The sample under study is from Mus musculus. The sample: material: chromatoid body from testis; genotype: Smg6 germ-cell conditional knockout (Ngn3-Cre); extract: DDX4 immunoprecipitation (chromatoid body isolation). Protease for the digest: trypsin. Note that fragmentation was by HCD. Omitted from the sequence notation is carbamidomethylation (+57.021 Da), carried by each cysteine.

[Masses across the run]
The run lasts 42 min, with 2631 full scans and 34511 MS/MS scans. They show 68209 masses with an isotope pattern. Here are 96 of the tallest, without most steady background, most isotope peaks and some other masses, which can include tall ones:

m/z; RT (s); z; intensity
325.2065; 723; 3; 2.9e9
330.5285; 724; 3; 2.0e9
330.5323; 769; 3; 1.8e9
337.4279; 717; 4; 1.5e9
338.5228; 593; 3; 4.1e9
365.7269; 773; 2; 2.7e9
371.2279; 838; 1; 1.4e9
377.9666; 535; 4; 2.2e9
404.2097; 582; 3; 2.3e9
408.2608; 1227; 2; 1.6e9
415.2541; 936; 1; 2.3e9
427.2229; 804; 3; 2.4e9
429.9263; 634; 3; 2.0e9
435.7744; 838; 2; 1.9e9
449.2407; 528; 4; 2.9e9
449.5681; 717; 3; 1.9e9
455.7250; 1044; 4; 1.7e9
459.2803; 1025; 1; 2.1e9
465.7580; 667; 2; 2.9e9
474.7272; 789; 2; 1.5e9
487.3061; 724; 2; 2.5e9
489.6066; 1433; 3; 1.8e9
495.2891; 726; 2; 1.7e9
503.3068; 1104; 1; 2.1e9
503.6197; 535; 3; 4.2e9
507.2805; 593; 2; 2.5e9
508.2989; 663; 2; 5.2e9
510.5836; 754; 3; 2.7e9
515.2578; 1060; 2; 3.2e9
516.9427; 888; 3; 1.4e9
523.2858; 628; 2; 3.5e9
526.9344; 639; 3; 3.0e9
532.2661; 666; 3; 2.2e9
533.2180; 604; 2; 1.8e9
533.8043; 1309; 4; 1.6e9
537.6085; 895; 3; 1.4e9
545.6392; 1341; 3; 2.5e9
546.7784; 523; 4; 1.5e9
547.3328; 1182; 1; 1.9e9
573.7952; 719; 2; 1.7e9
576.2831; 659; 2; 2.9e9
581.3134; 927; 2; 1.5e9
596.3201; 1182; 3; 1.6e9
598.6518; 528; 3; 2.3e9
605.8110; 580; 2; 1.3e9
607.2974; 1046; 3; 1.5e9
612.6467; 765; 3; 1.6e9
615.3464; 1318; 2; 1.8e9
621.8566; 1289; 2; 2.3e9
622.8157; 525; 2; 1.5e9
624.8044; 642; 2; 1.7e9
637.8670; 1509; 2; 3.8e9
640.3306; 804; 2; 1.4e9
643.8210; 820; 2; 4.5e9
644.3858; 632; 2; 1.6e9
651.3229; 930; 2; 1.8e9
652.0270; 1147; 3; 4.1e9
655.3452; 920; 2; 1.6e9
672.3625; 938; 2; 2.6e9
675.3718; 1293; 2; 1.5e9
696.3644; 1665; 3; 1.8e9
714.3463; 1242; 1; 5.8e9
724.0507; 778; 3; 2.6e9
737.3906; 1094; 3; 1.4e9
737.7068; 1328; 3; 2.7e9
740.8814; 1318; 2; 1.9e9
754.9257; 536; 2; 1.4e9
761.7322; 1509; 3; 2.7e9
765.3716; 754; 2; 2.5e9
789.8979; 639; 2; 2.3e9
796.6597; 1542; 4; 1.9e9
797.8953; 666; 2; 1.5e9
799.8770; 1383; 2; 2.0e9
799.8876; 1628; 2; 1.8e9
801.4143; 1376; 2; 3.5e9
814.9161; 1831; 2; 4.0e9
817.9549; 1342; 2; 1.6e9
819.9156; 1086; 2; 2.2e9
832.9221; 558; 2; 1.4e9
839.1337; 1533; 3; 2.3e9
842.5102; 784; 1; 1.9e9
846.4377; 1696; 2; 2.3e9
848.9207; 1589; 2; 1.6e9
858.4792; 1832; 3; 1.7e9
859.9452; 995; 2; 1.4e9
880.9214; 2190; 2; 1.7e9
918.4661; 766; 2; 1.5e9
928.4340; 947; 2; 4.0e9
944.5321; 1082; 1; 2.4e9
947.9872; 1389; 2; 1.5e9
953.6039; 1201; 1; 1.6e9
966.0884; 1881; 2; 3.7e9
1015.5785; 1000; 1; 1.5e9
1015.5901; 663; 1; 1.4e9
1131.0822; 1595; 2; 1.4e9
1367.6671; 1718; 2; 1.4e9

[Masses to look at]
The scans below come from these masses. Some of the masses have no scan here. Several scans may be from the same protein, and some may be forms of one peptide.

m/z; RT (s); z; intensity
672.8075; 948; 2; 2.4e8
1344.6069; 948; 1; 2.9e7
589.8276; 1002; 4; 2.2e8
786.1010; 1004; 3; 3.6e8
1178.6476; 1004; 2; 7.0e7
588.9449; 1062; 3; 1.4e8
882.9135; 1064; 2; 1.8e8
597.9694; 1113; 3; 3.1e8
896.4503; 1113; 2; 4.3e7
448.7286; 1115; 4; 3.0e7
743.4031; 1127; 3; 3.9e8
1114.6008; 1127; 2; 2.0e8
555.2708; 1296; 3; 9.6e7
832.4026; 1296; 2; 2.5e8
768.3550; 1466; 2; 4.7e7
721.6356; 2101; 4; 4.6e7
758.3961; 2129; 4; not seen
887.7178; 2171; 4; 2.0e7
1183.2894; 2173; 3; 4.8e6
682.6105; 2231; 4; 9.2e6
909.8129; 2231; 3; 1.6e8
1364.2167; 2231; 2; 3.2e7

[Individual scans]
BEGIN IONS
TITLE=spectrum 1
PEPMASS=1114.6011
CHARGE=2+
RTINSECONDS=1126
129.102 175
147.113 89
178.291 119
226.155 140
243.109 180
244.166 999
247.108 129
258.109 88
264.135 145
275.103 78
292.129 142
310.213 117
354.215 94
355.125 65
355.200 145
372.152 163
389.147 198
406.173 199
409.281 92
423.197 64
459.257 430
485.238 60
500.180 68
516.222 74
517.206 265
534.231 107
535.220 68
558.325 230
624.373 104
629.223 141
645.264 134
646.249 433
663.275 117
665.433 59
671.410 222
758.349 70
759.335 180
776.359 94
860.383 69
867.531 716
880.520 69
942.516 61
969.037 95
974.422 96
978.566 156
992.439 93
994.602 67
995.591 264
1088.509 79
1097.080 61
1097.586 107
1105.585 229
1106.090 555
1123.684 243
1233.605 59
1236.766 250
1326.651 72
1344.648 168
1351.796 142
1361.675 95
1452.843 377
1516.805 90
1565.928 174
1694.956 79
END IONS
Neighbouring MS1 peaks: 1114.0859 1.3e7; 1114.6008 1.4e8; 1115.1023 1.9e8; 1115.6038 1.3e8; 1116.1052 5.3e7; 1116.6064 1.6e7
Fragment annotation: 147.113 -> y1 +K, 244.166 -> y2 +P, 459.257 -> y4 +SQ, 558.325 -> y5 +V, 671.410 -> y6 +L, 867.531 -> y8 +PV, 995.591 -> y9 +Q, 1123.684 -> y10 +K, 1236.766 -> y11 +L, 1351.796 -> y12 +D, 1452.843 -> y13 +T, 1565.928 -> y14 +I, 1694.956 -> y15 +E, 969.037 -> y17 2+ +NQ, 292.129 -> b2 +QY, 406.173 -> b3 +N, 534.231 -> b4 +Q, 663.275 -> b5 +E, 776.359 -> b6 +I, 992.439 -> b8 +TD, 1233.605 -> b10 +LK, 1361.675 -> b11 +Q, 129.102 -> y1-H2O, 226.155 -> y2-H2O, 354.215 -> y3-H2O, 355.200 -> y3-NH3, 978.566 -> y9-NH3, 275.103 -> b2-NH3, 389.147 -> b3-NH3, 516.222 -> b4-H2O, 517.206 -> b4-NH3, 645.264 -> b5-H2O, 646.249 -> b5-NH3, 758.349 -> b6-H2O, 759.335 -> b6-NH3, 860.383 -> b7-NH3, 974.422 -> b8-H2O, 1344.648 -> b11-NH3, 264.135 -> a2, 1106.090 -> precursor-NH3 2+, 243.109 -> int NQ, 258.109 -> int QE, 310.213 -> int PVL, 372.152 -> int NQE, 409.281 -> int PVLV, 485.238 -> int NQEI, 624.373 -> int PVLVSQ
Potential peptides:
1. QYNQEITDLKQPVLVSQPK, probability 0.99
From: Piwi-like protein 1 (Piwil1, Q9JMB7)

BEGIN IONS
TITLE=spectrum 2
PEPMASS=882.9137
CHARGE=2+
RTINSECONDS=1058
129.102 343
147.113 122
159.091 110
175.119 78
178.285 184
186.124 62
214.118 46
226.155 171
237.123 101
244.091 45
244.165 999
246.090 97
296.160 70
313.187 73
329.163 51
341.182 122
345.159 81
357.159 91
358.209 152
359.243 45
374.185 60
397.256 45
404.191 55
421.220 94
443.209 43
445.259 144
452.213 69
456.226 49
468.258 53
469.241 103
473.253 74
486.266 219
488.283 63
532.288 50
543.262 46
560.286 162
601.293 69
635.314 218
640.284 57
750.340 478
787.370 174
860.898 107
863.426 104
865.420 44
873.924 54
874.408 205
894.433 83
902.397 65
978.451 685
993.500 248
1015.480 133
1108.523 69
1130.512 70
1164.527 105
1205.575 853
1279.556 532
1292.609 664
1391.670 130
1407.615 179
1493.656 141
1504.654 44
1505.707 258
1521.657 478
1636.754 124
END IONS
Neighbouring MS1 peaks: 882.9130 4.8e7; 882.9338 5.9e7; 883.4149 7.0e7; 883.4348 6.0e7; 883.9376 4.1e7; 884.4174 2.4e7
Fragment annotation: 147.113 -> y1 +K, 244.165 -> y2 +P, 358.209 -> y3 +N, 486.266 -> y4 +Q, 601.293 -> y5 +D, 787.370 -> y6 +W, 902.397 -> y7 +D, 1015.480 -> y8 +I, 1130.512 -> y9 +D, 421.220 -> b3 +TYR, 635.314 -> b5 +VD, 750.340 -> b6 +D, 863.426 -> b7 +I, 978.451 -> b8 +D, 1164.527 -> b9 +W, 1279.556 -> b10 +D, 640.284 -> b10 2+, 1407.615 -> b11 +Q, 1521.657 -> b12 +N, 129.102 -> y1-H2O, 226.155 -> y2-H2O, 341.182 -> y3-NH3, 468.258 -> y4-H2O, 469.241 -> y4-NH3, 404.191 -> b3-NH3, 237.123 -> a2, 1493.656 -> a12, 244.091 -> int DQ, 443.209 -> int VDDI, 159.091 -> Imm-W
Potential peptides:
1. TYRVDDIDWDQNPK, probability 0.99
From: Piwi-like protein 1 (Piwil1, Q9JMB7)
Probably mixed in: KMNVSPDVNYEELAR, 2+, precursor 882.93. Ions: 175.119 -> y1, 374.185 -> b3, 473.253 -> b4, 488.283 -> y4, 560.286 -> b5, 894.433 -> y7, 993.500 -> y8, 1108.523 -> y9, 1205.575 -> y10, 1292.609 -> y11, 1391.670 -> y12, 1636.754 -> y14

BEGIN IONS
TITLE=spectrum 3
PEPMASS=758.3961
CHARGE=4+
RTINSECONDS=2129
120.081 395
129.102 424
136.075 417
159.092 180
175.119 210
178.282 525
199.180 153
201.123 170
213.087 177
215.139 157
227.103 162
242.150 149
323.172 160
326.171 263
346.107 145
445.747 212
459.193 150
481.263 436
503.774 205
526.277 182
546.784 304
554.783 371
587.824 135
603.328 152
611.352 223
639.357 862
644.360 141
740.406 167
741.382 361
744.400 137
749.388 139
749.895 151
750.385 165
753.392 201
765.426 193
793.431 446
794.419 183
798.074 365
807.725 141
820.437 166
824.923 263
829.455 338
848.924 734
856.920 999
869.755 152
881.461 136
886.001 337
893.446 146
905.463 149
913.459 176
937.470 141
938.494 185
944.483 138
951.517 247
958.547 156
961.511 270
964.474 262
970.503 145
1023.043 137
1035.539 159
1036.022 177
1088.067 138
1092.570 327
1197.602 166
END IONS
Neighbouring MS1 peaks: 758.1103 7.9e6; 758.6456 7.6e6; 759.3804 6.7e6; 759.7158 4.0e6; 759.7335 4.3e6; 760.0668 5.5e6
Fragment annotation: 175.119 -> y1 +R, 937.470 -> y8, 856.920 -> y14 2+, 913.459 -> y15 2+ +I, 1035.539 -> y17 2+ +ML, 798.074 -> y21 3+, 526.277 -> b6, 639.357 -> b7 +L, 793.431 -> b9 +PG, 445.747 -> b10 2+ +P, 961.511 -> b11 +A, 481.263 -> b11 2+, 1092.570 -> b12 +M, 546.784 -> b12 2+, 603.328 -> b13 2+ +L, 829.455 -> b17 2+, 824.923 -> y14-CH4SO 2+, 881.461 -> y15-CH4SO 2+, 944.483 -> b11-NH3, 820.437 -> b17-H2O 2+, 323.172 -> int PGPA, 136.075 -> Imm-Y
Potential peptides:
1. RGPGGTLPGPAMLIPELCYLTGLTDKM(+15.99)R, probability 0.85
2. another sequence or form, probability 0.15
From: Piwi-like protein 1 (Piwil1, Q9JMB7)

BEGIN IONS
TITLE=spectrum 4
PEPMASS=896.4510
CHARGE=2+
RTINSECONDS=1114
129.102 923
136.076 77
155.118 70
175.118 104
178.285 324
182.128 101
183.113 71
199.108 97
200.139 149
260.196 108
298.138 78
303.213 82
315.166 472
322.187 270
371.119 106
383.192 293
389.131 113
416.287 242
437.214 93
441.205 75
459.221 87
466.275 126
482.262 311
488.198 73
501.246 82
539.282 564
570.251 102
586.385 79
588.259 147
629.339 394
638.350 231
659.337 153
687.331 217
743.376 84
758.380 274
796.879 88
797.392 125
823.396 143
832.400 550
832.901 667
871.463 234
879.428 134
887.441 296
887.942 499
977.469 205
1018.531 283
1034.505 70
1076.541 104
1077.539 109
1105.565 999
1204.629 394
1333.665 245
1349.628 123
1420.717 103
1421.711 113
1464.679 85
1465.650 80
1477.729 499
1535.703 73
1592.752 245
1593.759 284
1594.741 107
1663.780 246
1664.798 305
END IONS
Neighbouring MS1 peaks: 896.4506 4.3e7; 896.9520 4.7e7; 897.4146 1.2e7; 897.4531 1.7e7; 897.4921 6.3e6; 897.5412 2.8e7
Fragment annotation: 303.213 -> y2 +RK, 466.275 -> y3 +Y, 629.339 -> y4 +Y, 758.380 -> y5 +E, 871.463 -> y6 +L, 1018.531 -> y7 +F, 1105.565 -> y8 +S, 1204.629 -> y9 +V, 1333.665 -> y10 +E, 1420.717 -> y11 +S, 1477.729 -> y12 +G, 1592.752 -> y13 +D, 796.879 -> y13 2+, 1663.780 -> y14 +A, 832.400 -> y14 2+, 200.139 -> b2 +KA, 315.166 -> b3 +D, 459.221 -> b5 +GS, 588.259 -> b6 +E, 687.331 -> b7 +V, 1034.505 -> b10 +SFL, 823.396 -> b14 2+, 129.102 -> y1-H2O, 182.128 -> b2-H2O, 183.113 -> b2-NH3, 298.138 -> b3-NH3, 441.205 -> b5-H2O, 570.251 -> b6-H2O, 659.337 -> a7, 887.441 -> precursor-H2O 2+, 887.942 -> precursor-NH3 2+, 389.131 -> int DGSE, 136.076 -> Imm-Y, 832.901 -> y14 2+ M+1, 1421.711 -> y11 M+1, 1593.759 -> y13 M+1
Potential peptides:
1. KADGSEVSFLEYYRK, probability 0.99
From: Piwi-like protein 1 (Piwil1, Q9JMB7)

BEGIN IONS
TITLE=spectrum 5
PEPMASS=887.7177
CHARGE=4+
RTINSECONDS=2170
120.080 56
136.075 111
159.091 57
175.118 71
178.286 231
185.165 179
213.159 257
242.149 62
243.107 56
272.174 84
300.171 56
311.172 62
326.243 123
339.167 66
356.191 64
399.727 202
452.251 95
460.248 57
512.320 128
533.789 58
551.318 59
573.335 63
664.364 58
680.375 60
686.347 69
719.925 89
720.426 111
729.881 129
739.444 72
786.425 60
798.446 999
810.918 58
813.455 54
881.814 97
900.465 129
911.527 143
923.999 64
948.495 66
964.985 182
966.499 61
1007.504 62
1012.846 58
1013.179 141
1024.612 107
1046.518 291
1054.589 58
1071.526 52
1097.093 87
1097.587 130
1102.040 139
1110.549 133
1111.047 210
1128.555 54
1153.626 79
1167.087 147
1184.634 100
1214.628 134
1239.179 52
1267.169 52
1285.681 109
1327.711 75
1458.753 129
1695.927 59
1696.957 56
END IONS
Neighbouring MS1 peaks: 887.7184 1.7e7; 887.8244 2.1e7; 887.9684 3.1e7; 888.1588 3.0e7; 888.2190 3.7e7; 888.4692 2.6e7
Fragment annotation: 175.118 -> y1 +R, 1054.589 -> y9, 1214.628 -> y10 +C, 1327.711 -> y11 +L, 664.364 -> y11 2+, 1458.753 -> y12 +M, 729.881 -> y12 2+, 786.425 -> y13 2+ +I, 900.465 -> y15 2+ +NN, 964.985 -> y16 2+ +E, 1046.518 -> y17 2+ +Y, 1110.549 -> y18 2+ +Q, 1167.087 -> y19 2+ +L, 1012.846 -> y26 3+, 213.159 -> b2 +LV, 326.243 -> b3 +I, 512.320 -> b4 +W, 1102.040 -> y18-NH3 2+, 185.165 -> a2, 120.080 -> Imm-F, 136.075 -> Imm-Y, 159.091 -> Imm-W, 1013.179 -> y26 3+ M+1, 1111.047 -> y18 2+ M+1
Potential peptides:
1. LVIWPGFTTSILQYENNIMLCTDVSHKVLR, probability 0.99
From: Piwi-like protein 1 (Piwil1, Q9JMB7)
Probably mixed in: QGGLLVNFHPSILTCLLPQLTSPR, 3+, precursor 887.82. Ions: 243.107 -> b3, 272.174 -> y2, 356.191 -> b4, 460.248 -> y4, 573.335 -> y5, 798.446 -> y7, 911.527 -> y8, 1024.612 -> y9

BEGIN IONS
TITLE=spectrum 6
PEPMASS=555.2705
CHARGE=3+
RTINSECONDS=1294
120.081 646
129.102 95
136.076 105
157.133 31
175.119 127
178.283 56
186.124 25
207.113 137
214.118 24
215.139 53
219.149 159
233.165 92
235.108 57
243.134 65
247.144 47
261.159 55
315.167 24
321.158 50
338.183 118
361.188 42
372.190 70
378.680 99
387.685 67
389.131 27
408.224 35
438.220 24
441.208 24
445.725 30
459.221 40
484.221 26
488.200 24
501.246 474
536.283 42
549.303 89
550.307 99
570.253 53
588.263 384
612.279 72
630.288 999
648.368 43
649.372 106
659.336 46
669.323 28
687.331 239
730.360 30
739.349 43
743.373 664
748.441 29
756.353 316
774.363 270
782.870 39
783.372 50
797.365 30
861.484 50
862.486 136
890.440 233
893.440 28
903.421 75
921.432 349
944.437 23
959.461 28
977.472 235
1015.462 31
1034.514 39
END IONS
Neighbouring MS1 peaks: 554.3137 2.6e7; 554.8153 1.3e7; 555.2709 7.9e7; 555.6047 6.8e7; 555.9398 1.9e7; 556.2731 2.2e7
Compared with scan 4, this peptide measures about 128.10 Da lighter. Shared peaks include that scan's b3, b5, b6, b7 and b10. Moved by the same mass: that scan's y2 to 175.119 (y1 here), y3 to 338.183 (y2 here), y4 to 501.246 (y3 here), y5 to 630.288 (y4 here), y6 to 743.373 (y5 here).
Fragment annotation: 175.119 -> y1 +R, 338.183 -> y2 +Y, 501.246 -> y3 +Y, 630.288 -> y4 +E, 743.373 -> y5 +L, 890.440 -> y6 +F, 445.725 -> y6 2+, 977.472 -> y7 +S, 315.167 -> b3 +KAD, 372.190 -> b4 +G, 459.221 -> b5 +S, 588.263 -> b6 +E, 687.331 -> b7 +V, 774.363 -> b8 +S, 387.685 -> b8 2+, 921.432 -> b9 +F, 1034.514 -> b10 +L, 321.158 -> y2-NH3, 484.221 -> y3-NH3, 612.279 -> y4-H2O, 959.461 -> y7-H2O, 441.208 -> b5-H2O, 570.253 -> b6-H2O, 669.323 -> b7-H2O, 756.353 -> b8-H2O, 378.680 -> b8-H2O 2+, 903.421 -> b9-H2O, 659.336 -> a7, 893.440 -> a9, 207.113 -> int SF-CO, 215.139 -> int LE-CO, 233.165 -> int FL-CO, 235.108 -> int SF, 243.134 -> int LE, 261.159 -> int FL, 389.131 -> int DGSE, 120.081 -> Imm-F, 136.076 -> Imm-Y
Potential peptides:
1. KADGSEVSFLEYYR, probability 0.99
From: Piwi-like protein 1 (Piwil1, Q9JMB7)
Probably mixed in: FVNVVPTFGK, 2+, precursor 554.31. Ions: 247.144 -> b2, 361.188 -> b3, 549.303 -> y5, 648.368 -> y6, 861.484 -> y8

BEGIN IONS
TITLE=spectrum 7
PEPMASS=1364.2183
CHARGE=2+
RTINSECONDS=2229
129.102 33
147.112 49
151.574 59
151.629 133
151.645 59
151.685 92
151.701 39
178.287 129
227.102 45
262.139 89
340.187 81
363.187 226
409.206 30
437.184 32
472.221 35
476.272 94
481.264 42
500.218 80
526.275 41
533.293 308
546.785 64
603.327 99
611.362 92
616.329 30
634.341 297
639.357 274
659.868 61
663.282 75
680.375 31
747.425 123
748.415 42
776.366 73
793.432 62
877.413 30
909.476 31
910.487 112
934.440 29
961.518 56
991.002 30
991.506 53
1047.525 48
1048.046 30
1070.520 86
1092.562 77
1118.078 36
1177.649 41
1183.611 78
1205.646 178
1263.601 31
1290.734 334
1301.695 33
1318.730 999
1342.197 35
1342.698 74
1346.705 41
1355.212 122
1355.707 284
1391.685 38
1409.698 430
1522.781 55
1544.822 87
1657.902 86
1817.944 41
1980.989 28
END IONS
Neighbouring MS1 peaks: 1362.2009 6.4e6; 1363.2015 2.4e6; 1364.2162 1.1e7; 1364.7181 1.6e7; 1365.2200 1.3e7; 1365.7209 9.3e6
Relative to scan 3, the neutral mass is about 303.13 Da lighter. The peaks in common include that scan's b6, b7, b9, b11, b12 and b13 2+. Shifted by that mass: that scan's y8 to 634.341 (y6 here).
Fragment annotation: 147.112 -> y1 +K, 262.139 -> y2 +D, 363.187 -> y3 +T, 476.272 -> y4 +L, 533.293 -> y5 +G, 634.341 -> y6 +T, 747.425 -> y7 +L, 910.487 -> y8 +Y, 1070.520 -> y9 +C, 1183.611 -> y10 +L, 1409.698 -> y12 +PE, 1522.781 -> y13 +I, 526.275 -> b6, 639.357 -> b7 +L, 793.432 -> b9 +PG, 961.518 -> b11 +PA, 1092.562 -> b12 +M, 1205.646 -> b13 +L, 603.327 -> b13 2+, 1318.730 -> b14 +I, 659.868 -> b14 2+, 1544.822 -> b16 +PE, 1657.902 -> b17 +L, 1817.944 -> b18 +C, 909.476 -> b18 2+, 1980.989 -> b19 +Y, 991.002 -> b19 2+, 129.102 -> y1-H2O, 616.329 -> y6-H2O, 1391.685 -> y12-H2O, 1301.695 -> b14-NH3, 1118.078 -> b22-NH3 2+, 611.362 -> a7, 1177.649 -> a13, 1290.734 -> a14, 1355.212 -> precursor-H2O 2+, 1355.707 -> precursor-NH3 2+, 227.102 -> int PE, 340.187 -> int IPE, 437.184 -> int LCY, 500.218 -> int PELC, 663.282 -> int PELCY, 776.366 -> int PELCYL, 991.506 -> b19 2+ M+1
Potential peptides:
1. RGPGGTLPGPAMLIPELCYLTGLTDK, probability 0.99
From: Piwi-like protein 1 (Piwil1, Q9JMB7)

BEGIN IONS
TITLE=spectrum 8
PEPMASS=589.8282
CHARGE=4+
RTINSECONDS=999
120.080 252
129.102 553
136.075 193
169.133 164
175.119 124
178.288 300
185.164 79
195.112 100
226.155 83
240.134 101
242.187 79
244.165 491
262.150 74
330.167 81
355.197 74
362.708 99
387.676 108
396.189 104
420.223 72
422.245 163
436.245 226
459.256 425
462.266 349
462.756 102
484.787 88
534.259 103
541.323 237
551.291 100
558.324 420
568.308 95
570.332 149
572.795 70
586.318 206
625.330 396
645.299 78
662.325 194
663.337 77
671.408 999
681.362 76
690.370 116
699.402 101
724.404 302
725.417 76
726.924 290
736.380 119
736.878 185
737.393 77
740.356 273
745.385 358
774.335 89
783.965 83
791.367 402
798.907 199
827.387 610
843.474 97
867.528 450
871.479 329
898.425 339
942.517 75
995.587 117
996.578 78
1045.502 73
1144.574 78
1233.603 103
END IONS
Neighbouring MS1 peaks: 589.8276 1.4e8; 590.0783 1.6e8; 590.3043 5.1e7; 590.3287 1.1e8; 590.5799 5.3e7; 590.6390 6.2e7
Against scan 1, the neutral mass is about 128.10 Da heavier. The peaks in common include scan 1's y2, y4, y5, y6, y8 and y9. Moved by the same mass: that scan's b2 to 420.223 (b3 here), b4 to 662.325 (b5 here), b5 to 791.367 (b6 here).
Fragment annotation: 244.165 -> y2 +PK, 459.256 -> y4 +SQ, 558.324 -> y5 +V, 671.408 -> y6 +L, 867.528 -> y8 +PV, 995.587 -> y9 +Q, 726.924 -> y13 2+, 420.223 -> b3 +KQY, 662.325 -> b5 +NQ, 791.367 -> b6 +E, 396.189 -> b6 2+, 1233.603 -> b10, 681.362 -> b11 2+ +K, 745.385 -> b12 2+ +Q, 737.393 -> b19 3+, 129.102 -> y1-H2O, 226.155 -> y2-H2O, 355.197 -> y3-NH3, 240.134 -> b2-NH3, 120.080 -> b2-H2O 2+, 645.299 -> b5-NH3, 774.335 -> b6-NH3, 387.676 -> b6-NH3 2+, 736.380 -> b12-H2O 2+, 736.878 -> b12-NH3 2+, 242.187 -> int LK, 330.167 -> int ITD, 136.075 -> Imm-Y
Potential peptides:
1. KQYNQEITDLKQPVLVSQPK, probability 0.99
From: Piwi-like protein 1 (Piwil1, Q9JMB7)
Probably mixed in: ATLRQPGFASDYSISR, 3+, precursor 590.31. Ions: 175.119 -> y1, 262.150 -> y2, 462.266 -> y4, 570.332 -> b5, 625.330 -> y5, 724.404 -> b7, 740.356 -> y6, 827.387 -> y7, 871.479 -> b8, 898.425 -> y8, 942.517 -> b9, 1144.574 -> b11

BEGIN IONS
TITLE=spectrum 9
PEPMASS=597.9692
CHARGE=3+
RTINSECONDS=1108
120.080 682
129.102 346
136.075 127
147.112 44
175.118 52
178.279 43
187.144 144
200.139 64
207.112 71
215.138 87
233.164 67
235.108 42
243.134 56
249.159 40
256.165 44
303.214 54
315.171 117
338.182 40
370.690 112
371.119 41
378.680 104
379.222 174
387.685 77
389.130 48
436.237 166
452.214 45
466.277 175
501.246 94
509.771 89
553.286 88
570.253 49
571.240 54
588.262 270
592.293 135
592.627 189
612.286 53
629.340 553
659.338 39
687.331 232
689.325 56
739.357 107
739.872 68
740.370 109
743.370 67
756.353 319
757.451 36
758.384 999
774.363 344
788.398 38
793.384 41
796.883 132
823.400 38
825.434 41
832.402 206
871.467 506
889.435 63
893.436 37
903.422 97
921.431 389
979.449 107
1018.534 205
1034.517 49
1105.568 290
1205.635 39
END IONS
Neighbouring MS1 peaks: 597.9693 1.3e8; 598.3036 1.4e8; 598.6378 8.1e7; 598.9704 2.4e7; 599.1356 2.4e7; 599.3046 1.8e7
Same neutral mass as scan 4, in a different charge state and at about the same time. Shared peaks include scan 4's y3, y4, y5, y6, y7, y8, y13 2+ and y14 2+.
Fragment annotation: 147.112 -> y1 +K, 303.214 -> y2 +R, 466.277 -> y3 +Y, 629.340 -> y4 +Y, 758.384 -> y5 +E, 871.467 -> y6 +L, 436.237 -> y6 2+, 1018.534 -> y7 +F, 509.771 -> y7 2+, 1105.568 -> y8 +S, 553.286 -> y8 2+, 796.883 -> y13 2+, 832.402 -> y14 2+ +A, 200.139 -> b2 +KA, 588.262 -> b6, 687.331 -> b7 +V, 774.363 -> b8 +S, 387.685 -> b8 2+, 921.431 -> b9 +F, 1034.517 -> b10 +L, 823.400 -> b14 2+, 129.102 -> y1-H2O, 740.370 -> y5-H2O, 370.690 -> y5-H2O 2+, 570.253 -> b6-H2O, 571.240 -> b6-NH3, 756.353 -> b8-H2O, 378.680 -> b8-H2O 2+, 903.422 -> b9-H2O, 452.214 -> b9-H2O 2+, 659.338 -> a7, 893.436 -> a9, 592.293 -> precursor-NH3 3+, 207.112 -> int SF-CO, 215.138 -> int LE-CO, 235.108 -> int SF, 243.134 -> int LE, 389.130 -> int DGSE, 120.080 -> Imm-F, 136.075 -> Imm-Y, 592.627 -> precursor-NH3 3+ M+1
Potential peptides:
1. KADGSEVSFLEYYRK, probability 0.99
From: Piwi-like protein 1 (Piwil1, Q9JMB7)

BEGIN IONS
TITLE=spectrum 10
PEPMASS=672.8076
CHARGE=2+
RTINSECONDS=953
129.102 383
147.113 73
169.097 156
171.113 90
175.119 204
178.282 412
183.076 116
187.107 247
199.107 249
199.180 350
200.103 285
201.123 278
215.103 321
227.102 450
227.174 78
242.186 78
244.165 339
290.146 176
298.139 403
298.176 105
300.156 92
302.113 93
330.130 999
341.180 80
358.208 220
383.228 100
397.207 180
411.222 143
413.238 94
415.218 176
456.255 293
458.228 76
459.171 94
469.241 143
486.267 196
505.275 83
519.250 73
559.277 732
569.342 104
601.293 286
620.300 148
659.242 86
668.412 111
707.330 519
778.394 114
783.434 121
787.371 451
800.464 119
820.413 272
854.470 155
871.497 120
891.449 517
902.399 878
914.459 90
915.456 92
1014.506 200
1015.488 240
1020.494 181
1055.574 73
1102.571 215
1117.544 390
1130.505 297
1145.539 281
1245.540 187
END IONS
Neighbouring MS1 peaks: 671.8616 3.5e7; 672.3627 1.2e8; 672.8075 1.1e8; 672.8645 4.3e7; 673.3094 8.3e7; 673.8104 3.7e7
Compared with scan 2, this peptide measures about 420.21 Da lighter. Recurring here: that scan's y2, y3, y4, y5, y6, y7, y8 and y9. Shifted by that mass: that scan's b5 to 215.103 (b2 here), b6 to 330.130 (b3 here).
Fragment annotation: 147.113 -> y1 +K, 244.165 -> y2 +P, 358.208 -> y3 +N, 486.267 -> y4 +Q, 601.293 -> y5 +D, 787.371 -> y6 +W, 902.399 -> y7 +D, 1015.488 -> y8 +I, 1130.505 -> y9 +D, 1245.540 -> y10 +D, 215.103 -> b2 +VD, 330.130 -> b3 +D, 129.102 -> y1-H2O, 341.180 -> y3-NH3, 469.241 -> y4-NH3, 187.107 -> a2, 459.171 -> int DDID
Potential peptides:
1. VDDIDWDQNPK, probability 0.99
From: Piwi-like protein 1 (Piwil1, Q9JMB7)
Probably mixed in: LIPEALSTSQER, 2+, precursor 672.36. Ions: 175.119 -> y1, 227.174 -> b2, 519.250 -> y4, 620.300 -> y5, 707.330 -> y6, 820.413 -> y7, 891.449 -> y8, 1020.494 -> y9, 1117.544 -> y10

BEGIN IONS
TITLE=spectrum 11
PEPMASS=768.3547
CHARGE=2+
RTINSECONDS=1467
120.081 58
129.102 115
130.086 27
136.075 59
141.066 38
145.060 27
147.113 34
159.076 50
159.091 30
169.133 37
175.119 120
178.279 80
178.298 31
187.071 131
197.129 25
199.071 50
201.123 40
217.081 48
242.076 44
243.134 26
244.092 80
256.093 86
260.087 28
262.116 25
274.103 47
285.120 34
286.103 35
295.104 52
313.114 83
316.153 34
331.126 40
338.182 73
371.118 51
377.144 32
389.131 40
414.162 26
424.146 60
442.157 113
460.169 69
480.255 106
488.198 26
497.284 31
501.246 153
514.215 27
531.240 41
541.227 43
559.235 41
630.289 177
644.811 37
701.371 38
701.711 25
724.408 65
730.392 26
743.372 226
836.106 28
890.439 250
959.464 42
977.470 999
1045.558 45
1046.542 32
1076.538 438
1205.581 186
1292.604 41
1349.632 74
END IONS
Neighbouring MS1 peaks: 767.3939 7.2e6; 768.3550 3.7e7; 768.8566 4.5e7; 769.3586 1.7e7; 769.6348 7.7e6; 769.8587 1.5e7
Against scan 6, the neutral mass is about 128.09 Da lighter. Shared peaks include that scan's y1, y2, y3, y4, y5, y6 and y7. Moved by the same mass: that scan's b3 to 187.071 (b2 here), b4 to 244.092 (b3 here), b5 to 331.126 (b4 here), b6 to 460.169 (b5 here), b7 to 559.235 (b6 here).
Fragment annotation: 175.119 -> y1 +R, 338.182 -> y2 +Y, 501.246 -> y3 +Y, 630.289 -> y4 +E, 743.372 -> y5 +L, 890.439 -> y6 +F, 977.470 -> y7 +S, 1076.538 -> y8 +V, 1205.581 -> y9 +E, 1292.604 -> y10 +S, 1349.632 -> y11 +G, 187.071 -> b2 +AD, 244.092 -> b3 +G, 331.126 -> b4 +S, 460.169 -> b5 +E, 559.235 -> b6 +V, 959.464 -> y7-H2O, 313.114 -> b4-H2O, 442.157 -> b5-H2O, 541.227 -> b6-H2O, 159.076 -> a2, 531.240 -> a6, 145.060 -> int GS, 199.071 -> int SE-H2O, 217.081 -> int SE, 242.076 -> int DGS-H2O, 243.134 -> int LE, 256.093 -> int GSE-H2O, 260.087 -> int DGS, 274.103 -> int GSE, 389.131 -> int DGSE, 120.081 -> Imm-F, 136.075 -> Imm-Y
Potential peptides:
1. ADGSEVSFLEYYR, probability 0.99
From: Piwi-like protein 1 (Piwil1, Q9JMB7)

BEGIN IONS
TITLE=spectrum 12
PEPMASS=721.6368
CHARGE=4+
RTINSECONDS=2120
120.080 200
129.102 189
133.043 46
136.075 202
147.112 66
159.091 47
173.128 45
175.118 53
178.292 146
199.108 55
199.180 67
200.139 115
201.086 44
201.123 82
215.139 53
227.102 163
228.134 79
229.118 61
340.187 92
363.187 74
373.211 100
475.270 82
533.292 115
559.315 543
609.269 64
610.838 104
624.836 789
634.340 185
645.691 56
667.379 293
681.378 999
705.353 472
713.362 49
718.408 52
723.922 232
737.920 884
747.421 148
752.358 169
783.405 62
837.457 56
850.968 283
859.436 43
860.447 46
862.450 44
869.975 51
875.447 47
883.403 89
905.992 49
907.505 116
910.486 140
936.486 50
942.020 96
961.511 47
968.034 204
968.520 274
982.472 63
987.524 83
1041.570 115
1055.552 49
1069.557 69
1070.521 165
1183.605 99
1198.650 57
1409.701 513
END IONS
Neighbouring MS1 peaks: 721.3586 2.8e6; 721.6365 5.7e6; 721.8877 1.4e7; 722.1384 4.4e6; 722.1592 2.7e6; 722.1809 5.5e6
Relative to scan 7, the neutral mass is about 156.10 Da heavier. The peaks in common include scan 7's y3, y5, y6, y7, y8, y9, y10 and y12. Moved by the same mass, divided by the ion's charge: that scan's b13 2+ to 681.378 (b14 2+ here), b14 2+ to 737.920 (b15 2+ here), b18 2+ to 987.524 (b19 2+ here).
Fragment annotation: 147.112 -> y1 +K, 363.187 -> y3 +TD, 533.292 -> y5 +GL, 634.340 -> y6 +T, 747.421 -> y7 +L, 910.486 -> y8 +Y, 1070.521 -> y9 +C, 1183.605 -> y10 +L, 1409.701 -> y12 +PE, 705.353 -> y12 2+, 475.270 -> b10 2+, 559.315 -> b12 2+ +PA, 373.211 -> b12 3+, 624.836 -> b13 2+ +M, 681.378 -> b14 2+ +L, 737.920 -> b15 2+ +I, 850.968 -> b17 2+ +PE, 907.505 -> b18 2+ +L, 987.524 -> b19 2+ +C, 129.102 -> y1-H2O, 875.447 -> y15-NH3 2+, 199.108 -> int PE-CO, 215.139 -> int TL, 227.102 -> int PE, 340.187 -> int IPE, 133.043 -> Imm-C(cam), 136.075 -> Imm-Y
Potential peptides:
1. RRGPGGTLPGPAMLIPELCYLTGLTDK, probability 0.99
From: Piwi-like protein 1 (Piwil1, Q9JMB7)

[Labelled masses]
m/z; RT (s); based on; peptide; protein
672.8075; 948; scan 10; VDDIDWDQNPK; Piwil1
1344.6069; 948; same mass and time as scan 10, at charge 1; VDDIDWDQNPK; Piwil1
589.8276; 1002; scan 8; KQYNQEITDLKQPVLVSQPK; Piwil1
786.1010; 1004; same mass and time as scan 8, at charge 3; KQYNQEITDLKQPVLVSQPK; Piwil1
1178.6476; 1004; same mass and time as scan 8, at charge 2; KQYNQEITDLKQPVLVSQPK; Piwil1
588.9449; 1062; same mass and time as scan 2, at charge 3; TYRVDDIDWDQNPK; Piwil1
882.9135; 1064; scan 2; TYRVDDIDWDQNPK; Piwil1
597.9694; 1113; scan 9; KADGSEVSFLEYYRK; Piwil1
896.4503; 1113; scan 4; KADGSEVSFLEYYRK; Piwil1
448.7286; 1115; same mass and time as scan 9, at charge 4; KADGSEVSFLEYYRK; Piwil1
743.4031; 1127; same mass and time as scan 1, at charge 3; QYNQEITDLKQPVLVSQPK; Piwil1
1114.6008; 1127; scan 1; QYNQEITDLKQPVLVSQPK; Piwil1
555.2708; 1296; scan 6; KADGSEVSFLEYYR; Piwil1
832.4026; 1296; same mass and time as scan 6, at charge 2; KADGSEVSFLEYYR; Piwil1
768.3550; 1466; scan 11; ADGSEVSFLEYYR; Piwil1
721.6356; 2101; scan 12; RRGPGGTLPGPAMLIPELCYLTGLTDK; Piwil1
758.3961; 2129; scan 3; RGPGGTLPGPAMLIPELCYLTGLTDKM(+15.99)R; Piwil1
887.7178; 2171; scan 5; LVIWPGFTTSILQYENNIMLCTDVSHKVLR; Piwil1
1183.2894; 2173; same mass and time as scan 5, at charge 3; LVIWPGFTTSILQYENNIMLCTDVSHKVLR; Piwil1
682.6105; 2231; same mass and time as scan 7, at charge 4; RGPGGTLPGPAMLIPELCYLTGLTDK; Piwil1
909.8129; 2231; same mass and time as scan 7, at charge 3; RGPGGTLPGPAMLIPELCYLTGLTDK; Piwil1
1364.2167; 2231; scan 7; RGPGGTLPGPAMLIPELCYLTGLTDK; Piwil1

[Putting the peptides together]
- Scans 1, 2, 3, 4, 5, 6, 7, 8, 9, 10, 11 and 12: 11 peptides of Piwi-like protein 1 (Piwil1, Q9JMB7). These scans cover residues 247-276, 317-330, 335-368 and 370-398 of its 862 residues.